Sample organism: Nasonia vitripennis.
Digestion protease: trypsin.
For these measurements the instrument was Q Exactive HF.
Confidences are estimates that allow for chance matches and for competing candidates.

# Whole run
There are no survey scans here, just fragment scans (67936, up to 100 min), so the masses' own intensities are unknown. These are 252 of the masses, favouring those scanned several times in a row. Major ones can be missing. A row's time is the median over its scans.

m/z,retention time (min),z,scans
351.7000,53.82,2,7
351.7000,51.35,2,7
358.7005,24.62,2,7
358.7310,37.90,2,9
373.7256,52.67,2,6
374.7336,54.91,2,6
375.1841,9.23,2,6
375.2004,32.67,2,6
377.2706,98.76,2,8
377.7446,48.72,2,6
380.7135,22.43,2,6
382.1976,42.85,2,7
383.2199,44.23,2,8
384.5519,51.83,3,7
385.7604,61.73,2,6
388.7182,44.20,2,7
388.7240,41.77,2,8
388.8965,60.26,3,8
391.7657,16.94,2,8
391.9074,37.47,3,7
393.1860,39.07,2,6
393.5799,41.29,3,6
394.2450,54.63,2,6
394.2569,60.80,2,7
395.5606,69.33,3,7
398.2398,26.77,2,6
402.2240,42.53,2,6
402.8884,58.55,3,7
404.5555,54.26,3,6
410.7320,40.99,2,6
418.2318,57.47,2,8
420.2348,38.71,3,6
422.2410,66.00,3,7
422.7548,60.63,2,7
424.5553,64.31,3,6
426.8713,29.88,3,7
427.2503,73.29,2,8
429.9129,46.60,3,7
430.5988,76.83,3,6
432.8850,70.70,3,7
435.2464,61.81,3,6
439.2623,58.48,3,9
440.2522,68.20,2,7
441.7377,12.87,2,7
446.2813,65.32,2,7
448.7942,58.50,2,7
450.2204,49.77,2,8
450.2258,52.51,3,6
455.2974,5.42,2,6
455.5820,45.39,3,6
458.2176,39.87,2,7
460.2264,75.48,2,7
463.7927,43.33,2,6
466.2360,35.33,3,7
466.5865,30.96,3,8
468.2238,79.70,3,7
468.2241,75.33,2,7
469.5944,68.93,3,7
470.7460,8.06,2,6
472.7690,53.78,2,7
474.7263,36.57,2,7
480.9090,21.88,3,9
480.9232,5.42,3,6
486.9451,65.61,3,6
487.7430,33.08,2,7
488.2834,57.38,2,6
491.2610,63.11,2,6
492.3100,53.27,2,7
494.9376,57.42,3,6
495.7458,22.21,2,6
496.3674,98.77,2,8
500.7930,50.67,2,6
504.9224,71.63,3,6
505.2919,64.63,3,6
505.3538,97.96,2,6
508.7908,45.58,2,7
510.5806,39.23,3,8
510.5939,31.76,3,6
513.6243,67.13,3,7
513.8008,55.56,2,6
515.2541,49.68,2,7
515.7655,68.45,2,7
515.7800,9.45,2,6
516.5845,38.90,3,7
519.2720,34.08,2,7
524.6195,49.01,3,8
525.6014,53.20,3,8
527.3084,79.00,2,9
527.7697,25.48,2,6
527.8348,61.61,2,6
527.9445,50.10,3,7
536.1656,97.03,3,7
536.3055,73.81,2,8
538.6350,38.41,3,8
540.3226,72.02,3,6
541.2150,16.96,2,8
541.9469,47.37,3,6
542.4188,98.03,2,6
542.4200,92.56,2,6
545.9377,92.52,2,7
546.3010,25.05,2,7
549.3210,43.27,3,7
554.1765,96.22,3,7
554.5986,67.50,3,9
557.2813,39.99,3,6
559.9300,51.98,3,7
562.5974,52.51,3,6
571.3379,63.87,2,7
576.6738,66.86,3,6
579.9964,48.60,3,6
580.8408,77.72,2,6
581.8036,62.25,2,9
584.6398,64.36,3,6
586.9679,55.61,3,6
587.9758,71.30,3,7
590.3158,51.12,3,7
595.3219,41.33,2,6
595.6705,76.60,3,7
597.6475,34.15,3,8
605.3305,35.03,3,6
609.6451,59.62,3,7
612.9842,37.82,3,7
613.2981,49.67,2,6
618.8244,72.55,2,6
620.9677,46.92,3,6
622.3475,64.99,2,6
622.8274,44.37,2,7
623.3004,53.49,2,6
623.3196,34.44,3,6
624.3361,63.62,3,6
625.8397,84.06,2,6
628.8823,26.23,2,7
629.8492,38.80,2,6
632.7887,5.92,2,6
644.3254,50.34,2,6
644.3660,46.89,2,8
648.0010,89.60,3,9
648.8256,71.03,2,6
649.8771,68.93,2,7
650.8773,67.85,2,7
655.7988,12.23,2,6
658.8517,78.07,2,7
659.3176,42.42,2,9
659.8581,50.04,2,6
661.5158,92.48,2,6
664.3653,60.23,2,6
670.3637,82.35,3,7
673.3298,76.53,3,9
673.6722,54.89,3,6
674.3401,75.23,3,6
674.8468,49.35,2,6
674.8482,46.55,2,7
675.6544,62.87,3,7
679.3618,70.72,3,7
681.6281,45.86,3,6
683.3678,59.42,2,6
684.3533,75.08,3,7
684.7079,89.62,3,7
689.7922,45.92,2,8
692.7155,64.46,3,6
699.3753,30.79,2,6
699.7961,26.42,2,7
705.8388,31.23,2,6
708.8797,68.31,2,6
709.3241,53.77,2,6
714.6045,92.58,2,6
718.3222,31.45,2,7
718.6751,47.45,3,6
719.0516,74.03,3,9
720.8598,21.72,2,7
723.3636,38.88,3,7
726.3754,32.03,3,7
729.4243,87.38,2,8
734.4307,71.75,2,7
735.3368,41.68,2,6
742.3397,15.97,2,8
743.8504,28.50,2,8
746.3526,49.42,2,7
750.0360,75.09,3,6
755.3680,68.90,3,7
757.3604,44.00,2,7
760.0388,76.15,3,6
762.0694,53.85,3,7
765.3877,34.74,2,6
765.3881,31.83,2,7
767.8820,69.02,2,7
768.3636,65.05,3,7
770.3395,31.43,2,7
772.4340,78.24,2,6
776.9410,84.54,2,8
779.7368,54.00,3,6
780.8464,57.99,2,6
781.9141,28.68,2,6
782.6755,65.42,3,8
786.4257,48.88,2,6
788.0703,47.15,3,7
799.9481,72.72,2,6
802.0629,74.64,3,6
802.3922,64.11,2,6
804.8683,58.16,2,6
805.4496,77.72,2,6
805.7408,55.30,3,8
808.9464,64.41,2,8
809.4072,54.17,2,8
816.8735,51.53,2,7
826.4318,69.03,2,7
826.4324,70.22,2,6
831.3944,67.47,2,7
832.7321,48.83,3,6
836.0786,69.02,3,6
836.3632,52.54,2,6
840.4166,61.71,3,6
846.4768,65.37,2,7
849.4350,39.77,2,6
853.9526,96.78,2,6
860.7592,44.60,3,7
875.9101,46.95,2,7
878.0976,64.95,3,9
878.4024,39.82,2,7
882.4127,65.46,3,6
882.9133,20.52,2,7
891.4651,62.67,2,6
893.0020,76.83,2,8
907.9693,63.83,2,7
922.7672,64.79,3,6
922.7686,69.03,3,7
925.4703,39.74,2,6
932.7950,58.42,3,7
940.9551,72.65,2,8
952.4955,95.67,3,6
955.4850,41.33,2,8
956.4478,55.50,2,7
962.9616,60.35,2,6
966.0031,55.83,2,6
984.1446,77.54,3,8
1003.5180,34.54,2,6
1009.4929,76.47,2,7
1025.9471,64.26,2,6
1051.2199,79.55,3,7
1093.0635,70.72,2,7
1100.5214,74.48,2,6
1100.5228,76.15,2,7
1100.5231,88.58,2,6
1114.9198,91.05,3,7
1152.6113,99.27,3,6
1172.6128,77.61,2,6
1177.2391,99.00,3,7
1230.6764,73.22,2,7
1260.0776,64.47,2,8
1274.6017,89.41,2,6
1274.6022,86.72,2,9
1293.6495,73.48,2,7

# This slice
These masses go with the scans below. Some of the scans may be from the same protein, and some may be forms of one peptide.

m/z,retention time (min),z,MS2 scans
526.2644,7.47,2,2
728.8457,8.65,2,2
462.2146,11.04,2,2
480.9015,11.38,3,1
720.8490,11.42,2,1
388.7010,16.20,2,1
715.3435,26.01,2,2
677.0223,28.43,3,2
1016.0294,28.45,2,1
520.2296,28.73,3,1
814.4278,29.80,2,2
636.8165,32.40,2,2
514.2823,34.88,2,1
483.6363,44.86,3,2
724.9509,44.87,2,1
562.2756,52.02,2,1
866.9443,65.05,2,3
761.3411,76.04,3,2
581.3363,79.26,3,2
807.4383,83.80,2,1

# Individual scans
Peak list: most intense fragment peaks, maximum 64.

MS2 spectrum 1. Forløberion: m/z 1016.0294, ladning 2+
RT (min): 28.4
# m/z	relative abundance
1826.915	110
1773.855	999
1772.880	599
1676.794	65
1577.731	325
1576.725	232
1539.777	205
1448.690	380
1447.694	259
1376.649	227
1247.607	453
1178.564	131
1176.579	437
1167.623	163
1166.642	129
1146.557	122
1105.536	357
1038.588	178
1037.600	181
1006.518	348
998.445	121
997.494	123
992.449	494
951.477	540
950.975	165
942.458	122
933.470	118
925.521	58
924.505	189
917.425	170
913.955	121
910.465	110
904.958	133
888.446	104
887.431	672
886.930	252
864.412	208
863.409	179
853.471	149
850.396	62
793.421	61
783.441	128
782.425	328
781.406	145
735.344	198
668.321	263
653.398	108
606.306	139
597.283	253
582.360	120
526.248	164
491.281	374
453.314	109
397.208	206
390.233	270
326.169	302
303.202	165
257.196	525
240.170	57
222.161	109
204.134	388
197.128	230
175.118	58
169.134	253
Ion assignments:
y2 +GK: 204.134
y3 +V: 303.202
y4 +S: 390.233
y5 +T: 491.281
y6 +D: 606.306
y7 +E: 735.344
y8 +Q: 863.409
y9 +E: 992.449
y10 +I: 1105.536
y11 +A: 1176.579
y12 +A: 1247.607
y13 +E: 1376.649
y14 +A: 1447.694
y15 +E: 1576.725
y17++ +PV: 886.930
y18++ +K: 950.975
b2 +KK: 257.196
b4 +PV: 453.314
b5 +E: 582.360
b6 +A: 653.398
b7 +E: 782.425
b8 +A: 853.471
b9 +A: 924.505
b10 +I: 1037.600
b11 +E: 1166.642
y18-NH3++: 942.458
b2-NH3: 240.170
b17-NH3++: 904.958
b18-NH3++: 933.470
parent-NH3++: 1006.518
int PV-CO: 169.134
int PV: 197.128
int PVE: 326.169
int PVEA: 397.208
int PVEAE: 526.248
int PVEAEA: 597.283
y8 13C: 864.412
y17++ 13C: 887.431
y18++ 13C: 951.477
y14 13C: 1448.690
y15 13C: 1577.731
Putative peptide: KKPVEAEAAIEQEDTSVGK with an M+2 precursor
Estimated confidence: high, 99%

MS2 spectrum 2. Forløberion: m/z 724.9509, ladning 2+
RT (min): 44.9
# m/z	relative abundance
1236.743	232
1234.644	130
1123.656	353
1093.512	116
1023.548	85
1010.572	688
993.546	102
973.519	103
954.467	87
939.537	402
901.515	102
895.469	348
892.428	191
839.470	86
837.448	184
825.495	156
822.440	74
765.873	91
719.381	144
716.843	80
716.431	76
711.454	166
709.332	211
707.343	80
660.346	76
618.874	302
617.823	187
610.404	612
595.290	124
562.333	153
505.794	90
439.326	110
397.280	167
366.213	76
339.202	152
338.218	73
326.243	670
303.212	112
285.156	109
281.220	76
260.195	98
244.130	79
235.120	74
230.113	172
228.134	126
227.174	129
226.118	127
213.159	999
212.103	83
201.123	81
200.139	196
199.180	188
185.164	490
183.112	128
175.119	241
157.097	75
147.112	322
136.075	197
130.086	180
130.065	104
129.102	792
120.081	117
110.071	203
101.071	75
Ion assignments:
y1 +K: 147.112
y2 +R: 303.212
y5 +PPL: 610.404
y6 +T: 711.454
y7 +N: 825.495
y8 +N: 939.537
y9 +A: 1010.572
y9++: 505.794
y10 +I: 1123.656
y10++: 562.333
y11 +I: 1236.743
y11++: 618.874
b2 +LV: 213.159
b3 +I: 326.243
b4 +I: 439.326
y1-H2O: 129.102
y1-NH3: 130.086
y9-NH3: 993.546
a2: 185.164
parent-NH3++: 716.431
int II-CO: 199.180
int II: 227.174
int VIIA: 397.280
Putative peptide: LVIIANNTPPLRK
Estimated confidence: high, 99%

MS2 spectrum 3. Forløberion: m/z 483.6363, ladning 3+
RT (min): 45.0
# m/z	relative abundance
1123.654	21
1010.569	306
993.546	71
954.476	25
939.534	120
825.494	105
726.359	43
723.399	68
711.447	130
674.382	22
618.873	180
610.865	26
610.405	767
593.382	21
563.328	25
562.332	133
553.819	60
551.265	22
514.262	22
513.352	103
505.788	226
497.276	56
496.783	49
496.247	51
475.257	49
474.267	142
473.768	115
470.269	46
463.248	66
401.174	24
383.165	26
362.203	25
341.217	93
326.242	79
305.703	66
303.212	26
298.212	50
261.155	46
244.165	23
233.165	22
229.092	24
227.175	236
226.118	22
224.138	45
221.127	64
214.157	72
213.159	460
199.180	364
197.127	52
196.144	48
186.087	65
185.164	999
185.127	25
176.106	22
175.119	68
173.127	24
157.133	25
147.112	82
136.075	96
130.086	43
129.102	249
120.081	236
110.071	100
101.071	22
The same neutral mass as scan 2, at another charge and at about the same time. The peaks in common include scan 2's y6, y7, y8, y9, y9++, y10, y10++ and y11++.
Ion assignments:
y1 +K: 147.112
y2 +R: 303.212
y4 +PL: 513.352
y5 +P: 610.405
y5++: 305.703
y6 +T: 711.447
y7 +N: 825.494
y8 +N: 939.534
y8++: 470.269
y9 +A: 1010.569
y9++: 505.788
y10 +I: 1123.654
y10++: 562.332
y11++ +I: 618.873
b2 +LV: 213.159
b3 +I: 326.242
y1-H2O: 129.102
y1-NH3: 130.086
y5-NH3: 593.382
y9-NH3: 993.546
y9-H2O++: 496.783
y9-NH3++: 497.276
y10-NH3++: 553.819
a2: 185.164
int IA-CO: 157.133
int IA: 185.127
int AN: 186.087
int II-CO: 199.180
int II: 227.175
int NN: 229.092
int IIA: 298.212
int ANNT: 401.174
Putative peptide: LVIIANNTPPLRK
Estimated confidence: high, 99%

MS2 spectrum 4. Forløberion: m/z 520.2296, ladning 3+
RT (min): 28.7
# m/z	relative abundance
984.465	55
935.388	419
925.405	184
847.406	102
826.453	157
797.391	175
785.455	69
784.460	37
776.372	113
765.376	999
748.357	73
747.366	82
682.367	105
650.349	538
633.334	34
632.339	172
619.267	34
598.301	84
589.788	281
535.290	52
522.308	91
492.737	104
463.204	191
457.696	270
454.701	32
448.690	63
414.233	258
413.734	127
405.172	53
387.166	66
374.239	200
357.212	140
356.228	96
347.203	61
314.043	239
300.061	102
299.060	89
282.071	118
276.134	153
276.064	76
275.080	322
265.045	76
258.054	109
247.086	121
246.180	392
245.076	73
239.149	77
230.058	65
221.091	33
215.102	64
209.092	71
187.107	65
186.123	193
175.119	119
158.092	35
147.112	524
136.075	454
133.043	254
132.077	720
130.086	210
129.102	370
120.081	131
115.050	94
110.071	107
Ion assignments:
y1 +R: 175.119
y8: 776.372
y9 +A: 847.406
y10 +H: 984.465
y10++: 492.737
y12++ +PP: 589.788
b2 +YG: 221.091
y1-NH3: 158.092
b13-H2O++: 619.267
immonium H: 110.071
immonium C(cam): 133.043
immonium Y: 136.075
Putative peptide: YGC[Carbamidomethyl]PPHAGGGIGMER
Estimated confidence: medium, 65%
Alternative assignments: anything else (very low, 35%)

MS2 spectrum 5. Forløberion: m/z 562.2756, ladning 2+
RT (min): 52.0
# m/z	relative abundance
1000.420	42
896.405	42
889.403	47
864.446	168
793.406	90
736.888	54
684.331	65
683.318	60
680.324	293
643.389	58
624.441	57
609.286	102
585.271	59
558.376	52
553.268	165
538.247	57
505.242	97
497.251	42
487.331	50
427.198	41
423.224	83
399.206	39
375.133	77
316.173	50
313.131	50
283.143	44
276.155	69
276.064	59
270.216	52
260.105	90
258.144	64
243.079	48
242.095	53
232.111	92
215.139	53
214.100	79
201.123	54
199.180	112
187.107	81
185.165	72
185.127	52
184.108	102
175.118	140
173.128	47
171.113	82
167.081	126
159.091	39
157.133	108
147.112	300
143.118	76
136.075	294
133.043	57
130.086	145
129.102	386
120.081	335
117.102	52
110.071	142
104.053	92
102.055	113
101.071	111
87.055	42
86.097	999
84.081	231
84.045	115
Ion assignments:
y1 +K: 147.112
y2 +E: 276.155
y3 +F: 423.224
y4 +D: 538.247
y5 +A: 609.286
y6 +A: 680.324
y7 +I: 793.406
y8 +A: 864.446
b2 +QM: 260.105
y1-H2O: 129.102
y1-NH3: 130.086
y2-H2O: 258.144
b2-H2O: 242.095
b2-NH3: 243.079
b3-H2O: 313.131
b4-NH3: 427.198
b5-H2O: 497.251
b7-H2O: 683.318
a1: 101.071
a2: 232.111
parent-H2O++: 553.268
int AI-CO: 157.133
int AI: 185.127
immonium E-H2O: 84.045
immonium K-NH3: 84.081
immonium L/I: 86.097
immonium E: 102.055
immonium M: 104.053
immonium F: 120.081
Putative peptide: QMAIAADFEK
Estimated confidence: high, 99%

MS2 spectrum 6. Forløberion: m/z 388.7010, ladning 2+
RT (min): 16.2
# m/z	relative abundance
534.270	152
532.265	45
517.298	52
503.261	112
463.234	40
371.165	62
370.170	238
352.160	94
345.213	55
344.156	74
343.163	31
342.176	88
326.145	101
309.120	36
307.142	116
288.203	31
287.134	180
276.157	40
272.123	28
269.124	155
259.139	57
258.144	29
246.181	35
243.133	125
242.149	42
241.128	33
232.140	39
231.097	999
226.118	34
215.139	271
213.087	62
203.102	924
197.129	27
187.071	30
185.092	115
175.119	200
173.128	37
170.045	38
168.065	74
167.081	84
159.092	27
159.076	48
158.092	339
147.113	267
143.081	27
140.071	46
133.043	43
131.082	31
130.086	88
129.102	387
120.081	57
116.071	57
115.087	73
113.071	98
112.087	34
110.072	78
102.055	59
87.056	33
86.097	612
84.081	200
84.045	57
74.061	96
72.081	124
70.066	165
Ion assignments:
y1 +K: 147.113
y2 +C[Carbamidomethyl]: 307.142
y4 +GV: 463.234
y5 +A: 534.270
b2 +LE: 243.133
y1-H2O: 129.102
y1-NH3: 130.086
a2: 215.139
immonium V: 72.081
immonium E-H2O: 84.045
immonium K-NH3: 84.081
immonium L/I: 86.097
immonium E: 102.055
immonium C(cam): 133.043
Putative peptide: LEAGVC[Carbamidomethyl]K
Estimated confidence: high, 99%

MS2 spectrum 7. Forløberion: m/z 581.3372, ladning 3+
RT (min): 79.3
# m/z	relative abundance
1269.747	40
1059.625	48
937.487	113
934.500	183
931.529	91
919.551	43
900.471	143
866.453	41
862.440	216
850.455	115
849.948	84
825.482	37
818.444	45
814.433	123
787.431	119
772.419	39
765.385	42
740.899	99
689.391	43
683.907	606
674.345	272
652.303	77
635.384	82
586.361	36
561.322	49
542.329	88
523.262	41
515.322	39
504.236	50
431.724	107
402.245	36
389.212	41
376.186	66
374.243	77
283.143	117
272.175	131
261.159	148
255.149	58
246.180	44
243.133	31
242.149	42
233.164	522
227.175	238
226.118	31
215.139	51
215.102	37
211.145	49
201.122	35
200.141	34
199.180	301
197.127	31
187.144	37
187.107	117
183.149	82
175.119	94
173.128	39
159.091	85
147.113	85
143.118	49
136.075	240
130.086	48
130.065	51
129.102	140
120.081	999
Ion assignments:
y1 +K: 147.113
y2 +V: 246.180
y5 +PQA: 542.329
y6 +F: 689.391
y7 +E: 818.444
y8 +L: 931.529
y9 +K: 1059.625
y11 +PL: 1269.747
y11++: 635.384
y12++ +P: 683.907
b2 +FL: 261.159
b3 +D: 376.186
y1-H2O: 129.102
y1-NH3: 130.086
a2: 233.164
int PL-CO: 183.149
int PL: 211.145
int LE-CO: 215.139
int PQ: 226.118
int LE: 243.133
immonium F: 120.081
Putative peptide: FLDPPLKLEFPQAVK
Estimated confidence: high, 99%

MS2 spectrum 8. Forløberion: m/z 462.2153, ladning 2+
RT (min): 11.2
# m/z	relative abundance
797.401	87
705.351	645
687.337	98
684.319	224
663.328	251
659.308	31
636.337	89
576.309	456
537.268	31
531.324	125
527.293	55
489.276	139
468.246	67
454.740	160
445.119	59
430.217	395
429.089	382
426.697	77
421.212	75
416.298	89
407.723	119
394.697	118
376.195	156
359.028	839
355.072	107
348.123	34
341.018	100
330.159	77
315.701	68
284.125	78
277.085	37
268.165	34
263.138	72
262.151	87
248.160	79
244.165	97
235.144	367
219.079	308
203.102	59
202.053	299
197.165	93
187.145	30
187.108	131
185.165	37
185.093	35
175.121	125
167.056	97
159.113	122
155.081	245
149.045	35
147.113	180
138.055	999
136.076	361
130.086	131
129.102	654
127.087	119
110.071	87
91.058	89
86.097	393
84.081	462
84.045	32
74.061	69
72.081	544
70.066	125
Ion assignments:
y1 +R: 175.121
y2 +S: 262.151
y3 +N: 376.195
y4 +I: 489.276
y5 +S: 576.309
y6 +E: 705.351
y7++ +M[Oxidation]: 426.697
b2 +AM[Oxidation]: 219.079
b3 +E: 348.123
y6-H2O: 687.337
y7-CH4SO++: 394.697
b2-CH4SO: 155.081
b3-CH4SO: 284.125
parent-CH4SO++: 430.217
immonium E-H2O: 84.045
immonium L/I: 86.097
Putative peptide: AM[Oxidation]ESINSR
Estimated confidence: high, 99%

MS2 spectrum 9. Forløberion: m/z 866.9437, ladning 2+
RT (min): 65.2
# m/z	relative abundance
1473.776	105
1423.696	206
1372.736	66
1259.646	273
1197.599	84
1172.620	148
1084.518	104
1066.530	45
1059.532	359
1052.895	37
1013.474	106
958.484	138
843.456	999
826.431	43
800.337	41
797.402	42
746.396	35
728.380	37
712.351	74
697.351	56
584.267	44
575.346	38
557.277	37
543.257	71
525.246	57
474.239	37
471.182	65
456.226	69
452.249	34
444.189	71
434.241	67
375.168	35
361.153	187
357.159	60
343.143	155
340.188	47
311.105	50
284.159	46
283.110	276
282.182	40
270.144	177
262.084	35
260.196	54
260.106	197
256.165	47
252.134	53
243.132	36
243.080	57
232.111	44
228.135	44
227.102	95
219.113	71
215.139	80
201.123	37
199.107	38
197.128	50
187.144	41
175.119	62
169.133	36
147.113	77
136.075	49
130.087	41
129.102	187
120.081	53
Ion assignments:
y1 +K: 147.113
y2 +I: 260.196
y5 +SDI: 575.346
y7 +GN: 746.396
y8 +P: 843.456
y9 +D: 958.484
y10 +T: 1059.532
y11 +I: 1172.620
y12 +S: 1259.646
y13 +L: 1372.736
y14 +T: 1473.776
b2 +VC[Carbamidomethyl]: 260.106
b3 +T: 361.153
b4 +L: 474.239
y1-H2O: 129.102
y1-NH3: 130.087
y8-NH3: 826.431
b3-H2O: 343.143
b4-H2O: 456.226
b5-H2O: 543.257
a2: 232.111
int TL-CO: 187.144
int TL-H2O: 197.128
int LS: 201.123
int TL: 215.139
int C[Carbamidomethyl]T: 262.084
int C[Carbamidomethyl]TL-H2O: 357.159
int C[Carbamidomethyl]TL: 375.168
int PGNSD: 471.182
int PGNSDI: 584.267
Putative peptide: VC[Carbamidomethyl]TLSITDPGNSDIIK
Estimated confidence: high, 99%

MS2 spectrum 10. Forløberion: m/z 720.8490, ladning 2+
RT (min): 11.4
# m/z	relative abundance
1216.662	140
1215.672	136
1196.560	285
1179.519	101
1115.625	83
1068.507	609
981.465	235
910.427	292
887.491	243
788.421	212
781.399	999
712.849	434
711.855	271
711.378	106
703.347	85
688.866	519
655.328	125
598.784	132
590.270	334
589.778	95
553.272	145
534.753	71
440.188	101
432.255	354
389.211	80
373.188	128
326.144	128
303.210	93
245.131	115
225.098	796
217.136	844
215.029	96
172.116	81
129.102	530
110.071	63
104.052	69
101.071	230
Ion assignments:
y2 +RK: 303.210
y3 +E: 432.255
y6 +PHD: 781.399
y7 +E: 910.427
y8 +A: 981.465
y9 +S: 1068.507
y9++: 534.753
y10 +Q: 1196.560
y10++: 598.784
y11++ +I: 655.328
b2 +MI: 245.131
b3 +Q: 373.188
y1-H2O: 129.102
y10-NH3: 1179.519
y10-H2O++: 589.778
y10-NH3++: 590.270
a2: 217.136
parent-H2O++: 711.855
immonium Q: 101.071
immonium M: 104.052
immonium H: 110.071
Putative peptide: MIQSAEPHDERK
Estimated confidence: high, 99%
Apparently also in the isolation window: SHTNIVVGKDNQK [z=2] - b2 225.098, b3 326.144, y3 389.211, b4 440.188, b5 553.272, y7 788.421, y8 887.491

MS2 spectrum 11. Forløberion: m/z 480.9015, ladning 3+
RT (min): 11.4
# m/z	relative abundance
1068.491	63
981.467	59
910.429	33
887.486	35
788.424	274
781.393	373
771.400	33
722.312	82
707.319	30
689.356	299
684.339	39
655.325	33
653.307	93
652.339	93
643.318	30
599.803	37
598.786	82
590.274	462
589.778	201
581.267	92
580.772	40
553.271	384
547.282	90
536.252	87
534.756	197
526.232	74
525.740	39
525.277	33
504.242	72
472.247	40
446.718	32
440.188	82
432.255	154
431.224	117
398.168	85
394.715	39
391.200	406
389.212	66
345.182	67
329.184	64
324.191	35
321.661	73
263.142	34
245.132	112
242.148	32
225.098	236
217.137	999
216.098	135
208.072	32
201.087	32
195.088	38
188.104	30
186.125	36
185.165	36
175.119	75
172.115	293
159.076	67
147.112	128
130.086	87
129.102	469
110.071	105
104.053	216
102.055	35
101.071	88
Same neutral mass as scan 10, at another charge and at about the same time. The peaks in common include that scan's y3, y6, y7, y8, y9, y9++, y10++ and y11++.
Ion assignments:
y1 +K: 147.112
y3 +ER: 432.255
y4 +D: 547.282
y5 +H: 684.339
y6 +P: 781.393
y6++: 391.200
y7 +E: 910.429
y8 +A: 981.467
y9 +S: 1068.491
y9++: 534.756
y10++ +Q: 598.786
y11++ +I: 655.325
b2 +MI: 245.132
y1-H2O: 129.102
y1-NH3: 130.086
y7-H2O++: 446.718
y10-H2O++: 589.778
y10-NH3++: 590.274
a2: 217.137
int SA: 159.076
int QS-CO: 188.104
int AE: 201.087
int QS: 216.098
int IQ: 242.148
int IQS: 329.184
immonium Q: 101.071
immonium E: 102.055
immonium M: 104.053
immonium H: 110.071
Putative peptide: MIQSAEPHDERK
Estimated confidence: high, 99%
Apparently also in the isolation window: SHTNIVVGKDNQK [z=3] - b2 225.098, y3 389.212, b4 440.188, y4 504.242, b5 553.271, b6 652.339, y6 689.356, y7 788.424, y8 887.486

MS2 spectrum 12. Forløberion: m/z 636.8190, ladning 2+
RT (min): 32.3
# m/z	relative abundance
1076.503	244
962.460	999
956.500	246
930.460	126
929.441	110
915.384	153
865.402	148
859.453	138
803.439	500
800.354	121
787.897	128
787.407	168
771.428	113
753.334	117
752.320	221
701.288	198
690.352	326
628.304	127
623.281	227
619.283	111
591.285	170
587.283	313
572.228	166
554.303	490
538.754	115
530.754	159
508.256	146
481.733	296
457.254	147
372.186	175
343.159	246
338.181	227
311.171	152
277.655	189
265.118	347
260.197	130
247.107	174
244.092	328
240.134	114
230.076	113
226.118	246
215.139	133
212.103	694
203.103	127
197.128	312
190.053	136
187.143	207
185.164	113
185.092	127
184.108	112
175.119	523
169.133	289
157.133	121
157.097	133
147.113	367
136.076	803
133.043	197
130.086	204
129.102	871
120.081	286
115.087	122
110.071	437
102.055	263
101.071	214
Ion assignments:
y1 +K: 147.113
y5: 623.281
y6 +E: 752.320
y7 +I: 865.402
y8 +P: 962.460
y8++: 481.733
y9 +N: 1076.503
y9++: 538.754
y10++ +P: 587.283
b2 +VP: 197.128
b3 +N: 311.171
y1-H2O: 129.102
y1-NH3: 130.086
a2: 169.133
parent-NH3++: 628.304
immonium Q: 101.071
immonium E: 102.055
immonium C(cam): 133.043
Putative peptide: VPNPIESC[Carbamidomethyl]TQK
Estimated confidence: high, 99%
Apparently also in the isolation window: VSANVIVTNNSR [z=2] - y1 175.119, b4 372.186, y5 591.285, y6 690.352, y7 803.439

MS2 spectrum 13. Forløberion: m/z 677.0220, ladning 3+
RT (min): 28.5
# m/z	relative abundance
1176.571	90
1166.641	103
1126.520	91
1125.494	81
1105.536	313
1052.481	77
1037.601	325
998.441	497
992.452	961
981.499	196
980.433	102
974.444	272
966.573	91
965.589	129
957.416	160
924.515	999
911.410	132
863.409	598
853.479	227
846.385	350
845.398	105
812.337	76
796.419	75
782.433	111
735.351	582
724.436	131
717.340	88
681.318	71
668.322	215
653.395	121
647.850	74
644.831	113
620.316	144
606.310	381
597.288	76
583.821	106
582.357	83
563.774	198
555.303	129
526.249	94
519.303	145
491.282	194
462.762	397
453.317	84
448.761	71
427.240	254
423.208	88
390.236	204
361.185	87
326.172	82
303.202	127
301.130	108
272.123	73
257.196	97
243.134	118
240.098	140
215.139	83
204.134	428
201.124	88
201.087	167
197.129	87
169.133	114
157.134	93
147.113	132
Ion assignments:
y1 +K: 147.113
y2 +G: 204.134
y3 +V: 303.202
y4 +S: 390.236
y5 +T: 491.282
y6 +D: 606.310
y7 +E: 735.351
y8 +Q: 863.409
y9 +E: 992.452
y10 +I: 1105.536
y11 +A: 1176.571
b2 +KK: 257.196
b4 +PV: 453.317
b5 +E: 582.357
b6 +A: 653.395
b7 +E: 782.433
b8 +A: 853.479
b8++: 427.240
b9 +A: 924.515
b9++: 462.762
b10 +I: 1037.601
b10++: 519.303
b11 +E: 1166.641
b11++: 583.821
b12++ +Q: 647.850
y7-H2O: 717.340
y8-H2O: 845.398
y8-NH3: 846.385
y8-H2O++: 423.208
y9-H2O: 974.444
int PV-CO: 169.133
int PV: 197.129
int EA: 201.087
int IE-CO: 215.139
int IE: 243.134
int AEA: 272.123
int PVE: 326.172
int PVEAE: 526.249
int PVEAEA: 597.288
Putative peptide: KKPVEAEAAIEQEDTSVGK
Estimated confidence: high, 99%

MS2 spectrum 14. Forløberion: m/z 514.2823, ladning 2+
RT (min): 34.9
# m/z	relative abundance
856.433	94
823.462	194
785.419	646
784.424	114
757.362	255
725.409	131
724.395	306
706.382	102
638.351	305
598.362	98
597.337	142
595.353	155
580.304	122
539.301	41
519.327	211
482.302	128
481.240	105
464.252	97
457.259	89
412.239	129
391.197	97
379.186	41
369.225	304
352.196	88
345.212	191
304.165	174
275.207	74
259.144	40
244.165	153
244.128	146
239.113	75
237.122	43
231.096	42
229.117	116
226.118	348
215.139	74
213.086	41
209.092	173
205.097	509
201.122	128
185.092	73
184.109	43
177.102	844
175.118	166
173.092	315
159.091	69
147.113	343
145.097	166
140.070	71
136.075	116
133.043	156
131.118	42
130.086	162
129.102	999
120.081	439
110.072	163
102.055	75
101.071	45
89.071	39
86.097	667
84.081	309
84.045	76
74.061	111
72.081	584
Ion assignments:
y1 +K: 147.113
y2 +P: 244.165
y3 +T: 345.212
y5 +IH: 595.353
y6 +E: 724.395
y7 +V: 823.462
y7++: 412.239
b2 +GF: 205.097
b3 +V: 304.165
y1-H2O: 129.102
y1-NH3: 130.086
y6-H2O: 706.382
a2: 177.102
int VE-CO: 201.122
int VE: 229.117
int HT: 239.113
int IHT: 352.196
int EIHT: 481.240
immonium V: 72.081
immonium T: 74.061
immonium E-H2O: 84.045
immonium K-NH3: 84.081
immonium L/I: 86.097
immonium E: 102.055
immonium H: 110.072
immonium F: 120.081
Putative peptide: GFVEIHTPK
Estimated confidence: high, 99%

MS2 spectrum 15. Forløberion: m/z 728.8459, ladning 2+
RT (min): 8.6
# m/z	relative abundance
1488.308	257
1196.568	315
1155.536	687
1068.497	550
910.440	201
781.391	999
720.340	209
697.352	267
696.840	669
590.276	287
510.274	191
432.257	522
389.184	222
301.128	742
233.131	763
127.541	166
Against scan 10, the neutral mass is about 15.99 Da heavier. The peaks in common include scan 10's y3, y6, y7, y9 and y10. Shifted by that mass: scan 10's b3 to 389.184.
Ion assignments:
y3 +ERK: 432.257
y6 +PHD: 781.391
y7 +E: 910.440
y9 +SA: 1068.497
y10 +Q: 1196.568
b3 +M[Oxidation]IQ: 389.184
y10-NH3++: 590.276
a2: 233.131
parent-NH3++: 720.340
Putative peptide: M[Oxidation]IQSAEPHDERK
Estimated confidence: fairly high, 90%

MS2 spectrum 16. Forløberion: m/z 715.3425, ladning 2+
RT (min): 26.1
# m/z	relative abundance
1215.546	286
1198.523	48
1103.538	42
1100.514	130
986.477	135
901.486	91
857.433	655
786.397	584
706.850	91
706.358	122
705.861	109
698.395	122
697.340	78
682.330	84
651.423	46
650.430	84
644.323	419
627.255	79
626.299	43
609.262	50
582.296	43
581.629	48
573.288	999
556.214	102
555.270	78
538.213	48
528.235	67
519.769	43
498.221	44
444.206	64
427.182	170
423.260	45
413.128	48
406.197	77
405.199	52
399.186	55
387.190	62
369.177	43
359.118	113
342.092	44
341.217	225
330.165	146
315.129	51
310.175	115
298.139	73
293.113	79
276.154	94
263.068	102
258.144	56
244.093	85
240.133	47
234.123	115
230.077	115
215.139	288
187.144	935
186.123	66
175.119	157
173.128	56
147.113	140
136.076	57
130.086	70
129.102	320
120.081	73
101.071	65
Ion assignments:
y1 +K: 147.113
y2 +E: 276.154
y3 +E: 405.199
y5 +PA: 573.288
y6 +A: 644.323
y8 +AA: 786.397
y9 +A: 857.433
y10 +E: 986.477
y11 +N: 1100.514
y12 +D: 1215.546
b2 +TL: 215.139
b3 +D: 330.165
b4 +N: 444.206
y1-H2O: 129.102
y1-NH3: 130.086
y2-H2O: 258.144
y3-H2O: 387.190
y12-NH3: 1198.523
b4-NH3: 427.182
b6-NH3: 627.255
a2: 187.144
int DN: 230.077
int AAP: 240.133
int NE: 244.093
int PAE: 298.139
int NEA: 315.129
int DNE: 359.118
int APAE: 369.177
Putative peptide: TLDNEAAAAPAEEK
Estimated confidence: high, 99%

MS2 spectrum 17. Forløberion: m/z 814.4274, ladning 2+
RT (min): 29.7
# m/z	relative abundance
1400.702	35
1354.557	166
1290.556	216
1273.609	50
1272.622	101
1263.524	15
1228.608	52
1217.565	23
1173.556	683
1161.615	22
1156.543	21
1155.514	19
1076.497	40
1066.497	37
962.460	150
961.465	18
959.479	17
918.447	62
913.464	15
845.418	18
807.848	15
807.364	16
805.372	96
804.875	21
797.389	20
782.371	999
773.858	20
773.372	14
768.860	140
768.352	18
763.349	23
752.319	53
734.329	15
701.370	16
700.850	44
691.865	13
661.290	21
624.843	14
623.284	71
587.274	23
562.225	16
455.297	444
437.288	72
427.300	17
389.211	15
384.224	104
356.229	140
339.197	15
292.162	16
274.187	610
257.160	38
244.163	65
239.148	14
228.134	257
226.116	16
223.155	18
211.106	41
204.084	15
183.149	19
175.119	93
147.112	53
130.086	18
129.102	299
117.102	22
Compared with scan 12, the neutral mass is about 355.22 Da heavier. Shared peaks include that scan's y1, y5, y6, y8, y9 and y10++.
Ion assignments:
y1 +K: 147.112
y5: 623.284
y6 +E: 752.319
y8 +PI: 962.460
y9 +N: 1076.497
y10 +P: 1173.556
y10++: 587.274
y11 +V: 1272.622
y12 +K: 1400.702
b2 +VQ: 228.134
b3 +K: 356.229
b4 +V: 455.297
y1-H2O: 129.102
y1-NH3: 130.086
y2-H2O: 257.160
y10-NH3: 1156.543
y12-H2O++: 691.865
b2-NH3: 211.106
b3-NH3: 339.197
b4-H2O: 437.288
a4: 427.300
Putative peptide: VQKVPNPIESC[Carbamidomethyl]TQK
Estimated confidence: high, 99%

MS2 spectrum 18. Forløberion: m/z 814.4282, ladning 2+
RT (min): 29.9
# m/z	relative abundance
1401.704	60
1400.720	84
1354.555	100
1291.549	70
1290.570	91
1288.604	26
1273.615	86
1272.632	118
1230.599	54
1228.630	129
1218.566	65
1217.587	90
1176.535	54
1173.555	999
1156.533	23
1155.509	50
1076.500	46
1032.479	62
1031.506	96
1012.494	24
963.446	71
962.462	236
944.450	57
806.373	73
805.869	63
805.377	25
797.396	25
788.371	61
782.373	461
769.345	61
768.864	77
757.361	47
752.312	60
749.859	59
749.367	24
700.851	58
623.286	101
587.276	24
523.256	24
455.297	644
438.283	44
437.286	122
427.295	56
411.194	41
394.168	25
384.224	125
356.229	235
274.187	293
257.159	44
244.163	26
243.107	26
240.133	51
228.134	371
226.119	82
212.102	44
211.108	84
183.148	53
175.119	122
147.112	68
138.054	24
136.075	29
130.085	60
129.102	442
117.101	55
Same precursor as scan 17 and at about the same time. Recurring here: scan 17's y5, y6, y8, y9, y10, y10++, y11 and y12.
Ion assignments:
y1 +K: 147.112
y5: 623.286
y6 +E: 752.312
y8 +PI: 962.462
y9 +N: 1076.500
y10 +P: 1173.555
y10++: 587.276
y11 +V: 1272.632
y12 +K: 1400.720
b2 +VQ: 228.134
b3 +K: 356.229
b4 +V: 455.297
y1-H2O: 129.102
y1-NH3: 130.085
y2-H2O: 257.159
y8-H2O: 944.450
y10-NH3: 1156.533
b2-NH3: 211.108
b4-H2O: 437.286
int PN: 212.102
Putative peptide: VQKVPNPIESC[Carbamidomethyl]TQK
Estimated confidence: high, 99%

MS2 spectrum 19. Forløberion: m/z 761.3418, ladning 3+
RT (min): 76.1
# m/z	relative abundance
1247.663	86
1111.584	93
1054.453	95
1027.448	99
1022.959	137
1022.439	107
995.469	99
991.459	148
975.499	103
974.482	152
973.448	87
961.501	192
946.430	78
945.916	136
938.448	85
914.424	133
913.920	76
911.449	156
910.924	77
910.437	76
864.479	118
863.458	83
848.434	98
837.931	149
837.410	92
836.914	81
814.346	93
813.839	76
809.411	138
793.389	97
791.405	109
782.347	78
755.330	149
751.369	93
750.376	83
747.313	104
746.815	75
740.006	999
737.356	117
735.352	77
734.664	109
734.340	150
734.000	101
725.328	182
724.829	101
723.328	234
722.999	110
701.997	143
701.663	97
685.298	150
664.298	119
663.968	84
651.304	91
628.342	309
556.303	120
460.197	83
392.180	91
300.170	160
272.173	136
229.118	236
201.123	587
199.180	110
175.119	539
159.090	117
Ion assignments: none made
Putative peptide: none found

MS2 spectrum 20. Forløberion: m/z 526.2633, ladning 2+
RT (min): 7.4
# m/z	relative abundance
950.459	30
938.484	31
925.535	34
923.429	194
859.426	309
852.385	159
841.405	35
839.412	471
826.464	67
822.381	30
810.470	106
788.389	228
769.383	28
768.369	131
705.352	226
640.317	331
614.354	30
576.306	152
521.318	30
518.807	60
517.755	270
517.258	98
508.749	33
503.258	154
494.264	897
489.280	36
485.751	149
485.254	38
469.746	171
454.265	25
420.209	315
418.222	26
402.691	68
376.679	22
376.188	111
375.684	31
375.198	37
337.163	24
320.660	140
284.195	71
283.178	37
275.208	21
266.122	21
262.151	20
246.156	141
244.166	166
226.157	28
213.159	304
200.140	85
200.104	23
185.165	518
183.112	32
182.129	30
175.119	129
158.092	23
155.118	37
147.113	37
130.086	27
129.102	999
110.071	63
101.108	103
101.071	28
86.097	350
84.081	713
Relative to scan 8, this peptide measures about 128.10 Da heavier. The peaks in common include that scan's y1, y2, y3, y4, y5 and y6.
Ion assignments:
y1 +R: 175.119
y2 +S: 262.151
y3 +N: 376.188
y4 +I: 489.280
y5 +S: 576.306
y6 +E: 705.352
y7 +M[Oxidation]: 852.385
y8 +A: 923.429
b2 +KA: 200.140
y1-NH3: 158.092
y7-CH4SO: 788.389
y8-CH4SO: 859.426
b2-H2O: 182.129
b2-NH3: 183.112
b3-CH4SO: 283.178
a1: 101.108
parent-CH4SO++: 494.264
parent-H2O++: 517.258
parent-NH3++: 517.755
immonium K-NH3: 84.081
immonium L/I: 86.097
Putative peptide: KAM[Oxidation]ESINSR
Estimated confidence: high, 99%

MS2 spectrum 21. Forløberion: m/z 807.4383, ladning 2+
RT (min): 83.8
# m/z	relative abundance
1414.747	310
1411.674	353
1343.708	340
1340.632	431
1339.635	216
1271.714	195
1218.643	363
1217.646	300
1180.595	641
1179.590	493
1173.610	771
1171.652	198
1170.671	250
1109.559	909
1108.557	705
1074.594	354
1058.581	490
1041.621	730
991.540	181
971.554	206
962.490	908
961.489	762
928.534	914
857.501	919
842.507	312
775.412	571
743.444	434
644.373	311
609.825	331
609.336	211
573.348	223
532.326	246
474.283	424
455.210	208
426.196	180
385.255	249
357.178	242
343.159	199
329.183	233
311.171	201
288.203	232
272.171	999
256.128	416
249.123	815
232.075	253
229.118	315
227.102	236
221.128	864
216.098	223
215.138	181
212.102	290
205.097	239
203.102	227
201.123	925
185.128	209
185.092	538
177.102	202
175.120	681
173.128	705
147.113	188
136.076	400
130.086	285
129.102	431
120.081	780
Ion assignments:
y1 +R: 175.120
y2 +I: 288.203
y3 +W: 474.283
y4 +V: 573.348
y7 +GQV: 857.501
y8 +A: 928.534
y9 +L: 1041.621
y10 +E: 1170.671
y11 +T: 1271.714
b2 +DL: 229.118
b3 +N: 343.159
b4-H2O: 426.196
a2: 201.123
int LNT-H2O: 311.171
int LNT: 329.183
Putative peptide: DLNTELAGQVVWIR
Estimated confidence: high, 99%
Apparently also in the isolation window: TTAC[Carbamidomethyl]AFWNEFLPR [z=2] - b2 203.102, y2 272.171, y3 385.255, y4 532.326, y6 775.412, y7 961.489, y8 1108.557, y9 1179.590, y10 1339.635

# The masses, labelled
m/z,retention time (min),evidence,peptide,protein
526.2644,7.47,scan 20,KAM[Oxidation]ESINSR,Large ribosomal subunit protein eL30 (A0A7M7G547)
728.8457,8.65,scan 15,M[Oxidation]IQSAEPHDERK,"Aspartate--tRNA ligase, cytoplasmic (A0A7M7G7E5)"
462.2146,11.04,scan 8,AM[Oxidation]ESINSR,Large ribosomal subunit protein eL30 (A0A7M7G547)
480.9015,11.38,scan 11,MIQSAEPHDERK,"Aspartate--tRNA ligase, cytoplasmic (A0A7M7G7E5)"
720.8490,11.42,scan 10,MIQSAEPHDERK,"Aspartate--tRNA ligase, cytoplasmic (A0A7M7G7E5)"
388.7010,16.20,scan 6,LEAGVC[Carbamidomethyl]K,"Aspartate--tRNA ligase, cytoplasmic (A0A7M7G7E5)"
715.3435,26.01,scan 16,TLDNEAAAAPAEEK,"Aspartate--tRNA ligase, cytoplasmic (A0A7M7G7E5)"
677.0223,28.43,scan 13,KKPVEAEAAIEQEDTSVGK,"Aspartate--tRNA ligase, cytoplasmic (A0A7M7G7E5)"
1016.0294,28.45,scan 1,KKPVEAEAAIEQEDTSVGK with an M+2 precursor,"Aspartate--tRNA ligase, cytoplasmic (A0A7M7G7E5)"
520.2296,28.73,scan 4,YGC[Carbamidomethyl]PPHAGGGIGMER (uncertain),"Aspartate--tRNA ligase, cytoplasmic (A0A7M7G7E5), if the peptide is right"
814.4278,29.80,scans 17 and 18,VQKVPNPIESC[Carbamidomethyl]TQK,"Aspartate--tRNA ligase, cytoplasmic (A0A7M7G7E5)"
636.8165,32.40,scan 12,VPNPIESC[Carbamidomethyl]TQK,"Aspartate--tRNA ligase, cytoplasmic (A0A7M7G7E5)"
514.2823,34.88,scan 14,GFVEIHTPK,"Aspartate--tRNA ligase, cytoplasmic (A0A7M7G7E5)"
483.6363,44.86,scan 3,LVIIANNTPPLRK,Large ribosomal subunit protein eL30 (A0A7M7G547)
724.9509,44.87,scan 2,LVIIANNTPPLRK,Large ribosomal subunit protein eL30 (A0A7M7G547)
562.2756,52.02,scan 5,QMAIAADFEK,"Aspartate--tRNA ligase, cytoplasmic (A0A7M7G7E5)"
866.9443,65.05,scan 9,VC[Carbamidomethyl]TLSITDPGNSDIIK,Large ribosomal subunit protein eL30 (A0A7M7G547)
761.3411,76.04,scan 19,unknown,-
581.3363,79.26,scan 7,FLDPPLKLEFPQAVK,"Aspartate--tRNA ligase, cytoplasmic (A0A7M7G7E5)"
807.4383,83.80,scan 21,DLNTELAGQVVWIR,"Aspartate--tRNA ligase, cytoplasmic (A0A7M7G7E5)"

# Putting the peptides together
- Scans 1, 5, 6, 7, 10, 11, 12, 13, 14, 15, 16, 17, 18 and 21: 10 peptides of Aspartate--tRNA ligase, cytoplasmic (100122479, A0A7M7G7E5). These scans cover residues 2-15, 34-52, 58-69, 75-88, 145-158, 224-230, 240-248, 281-290 and 365-379 of its 527 residues. Scan 4 may belong here too.
- Scans 2, 3, 8, 9 and 20: 4 peptides of Large ribosomal subunit protein eL30 (100119002, A0A7M7G547). These scans cover residues 9-17, 45-57 and 91-106 of its 114 residues.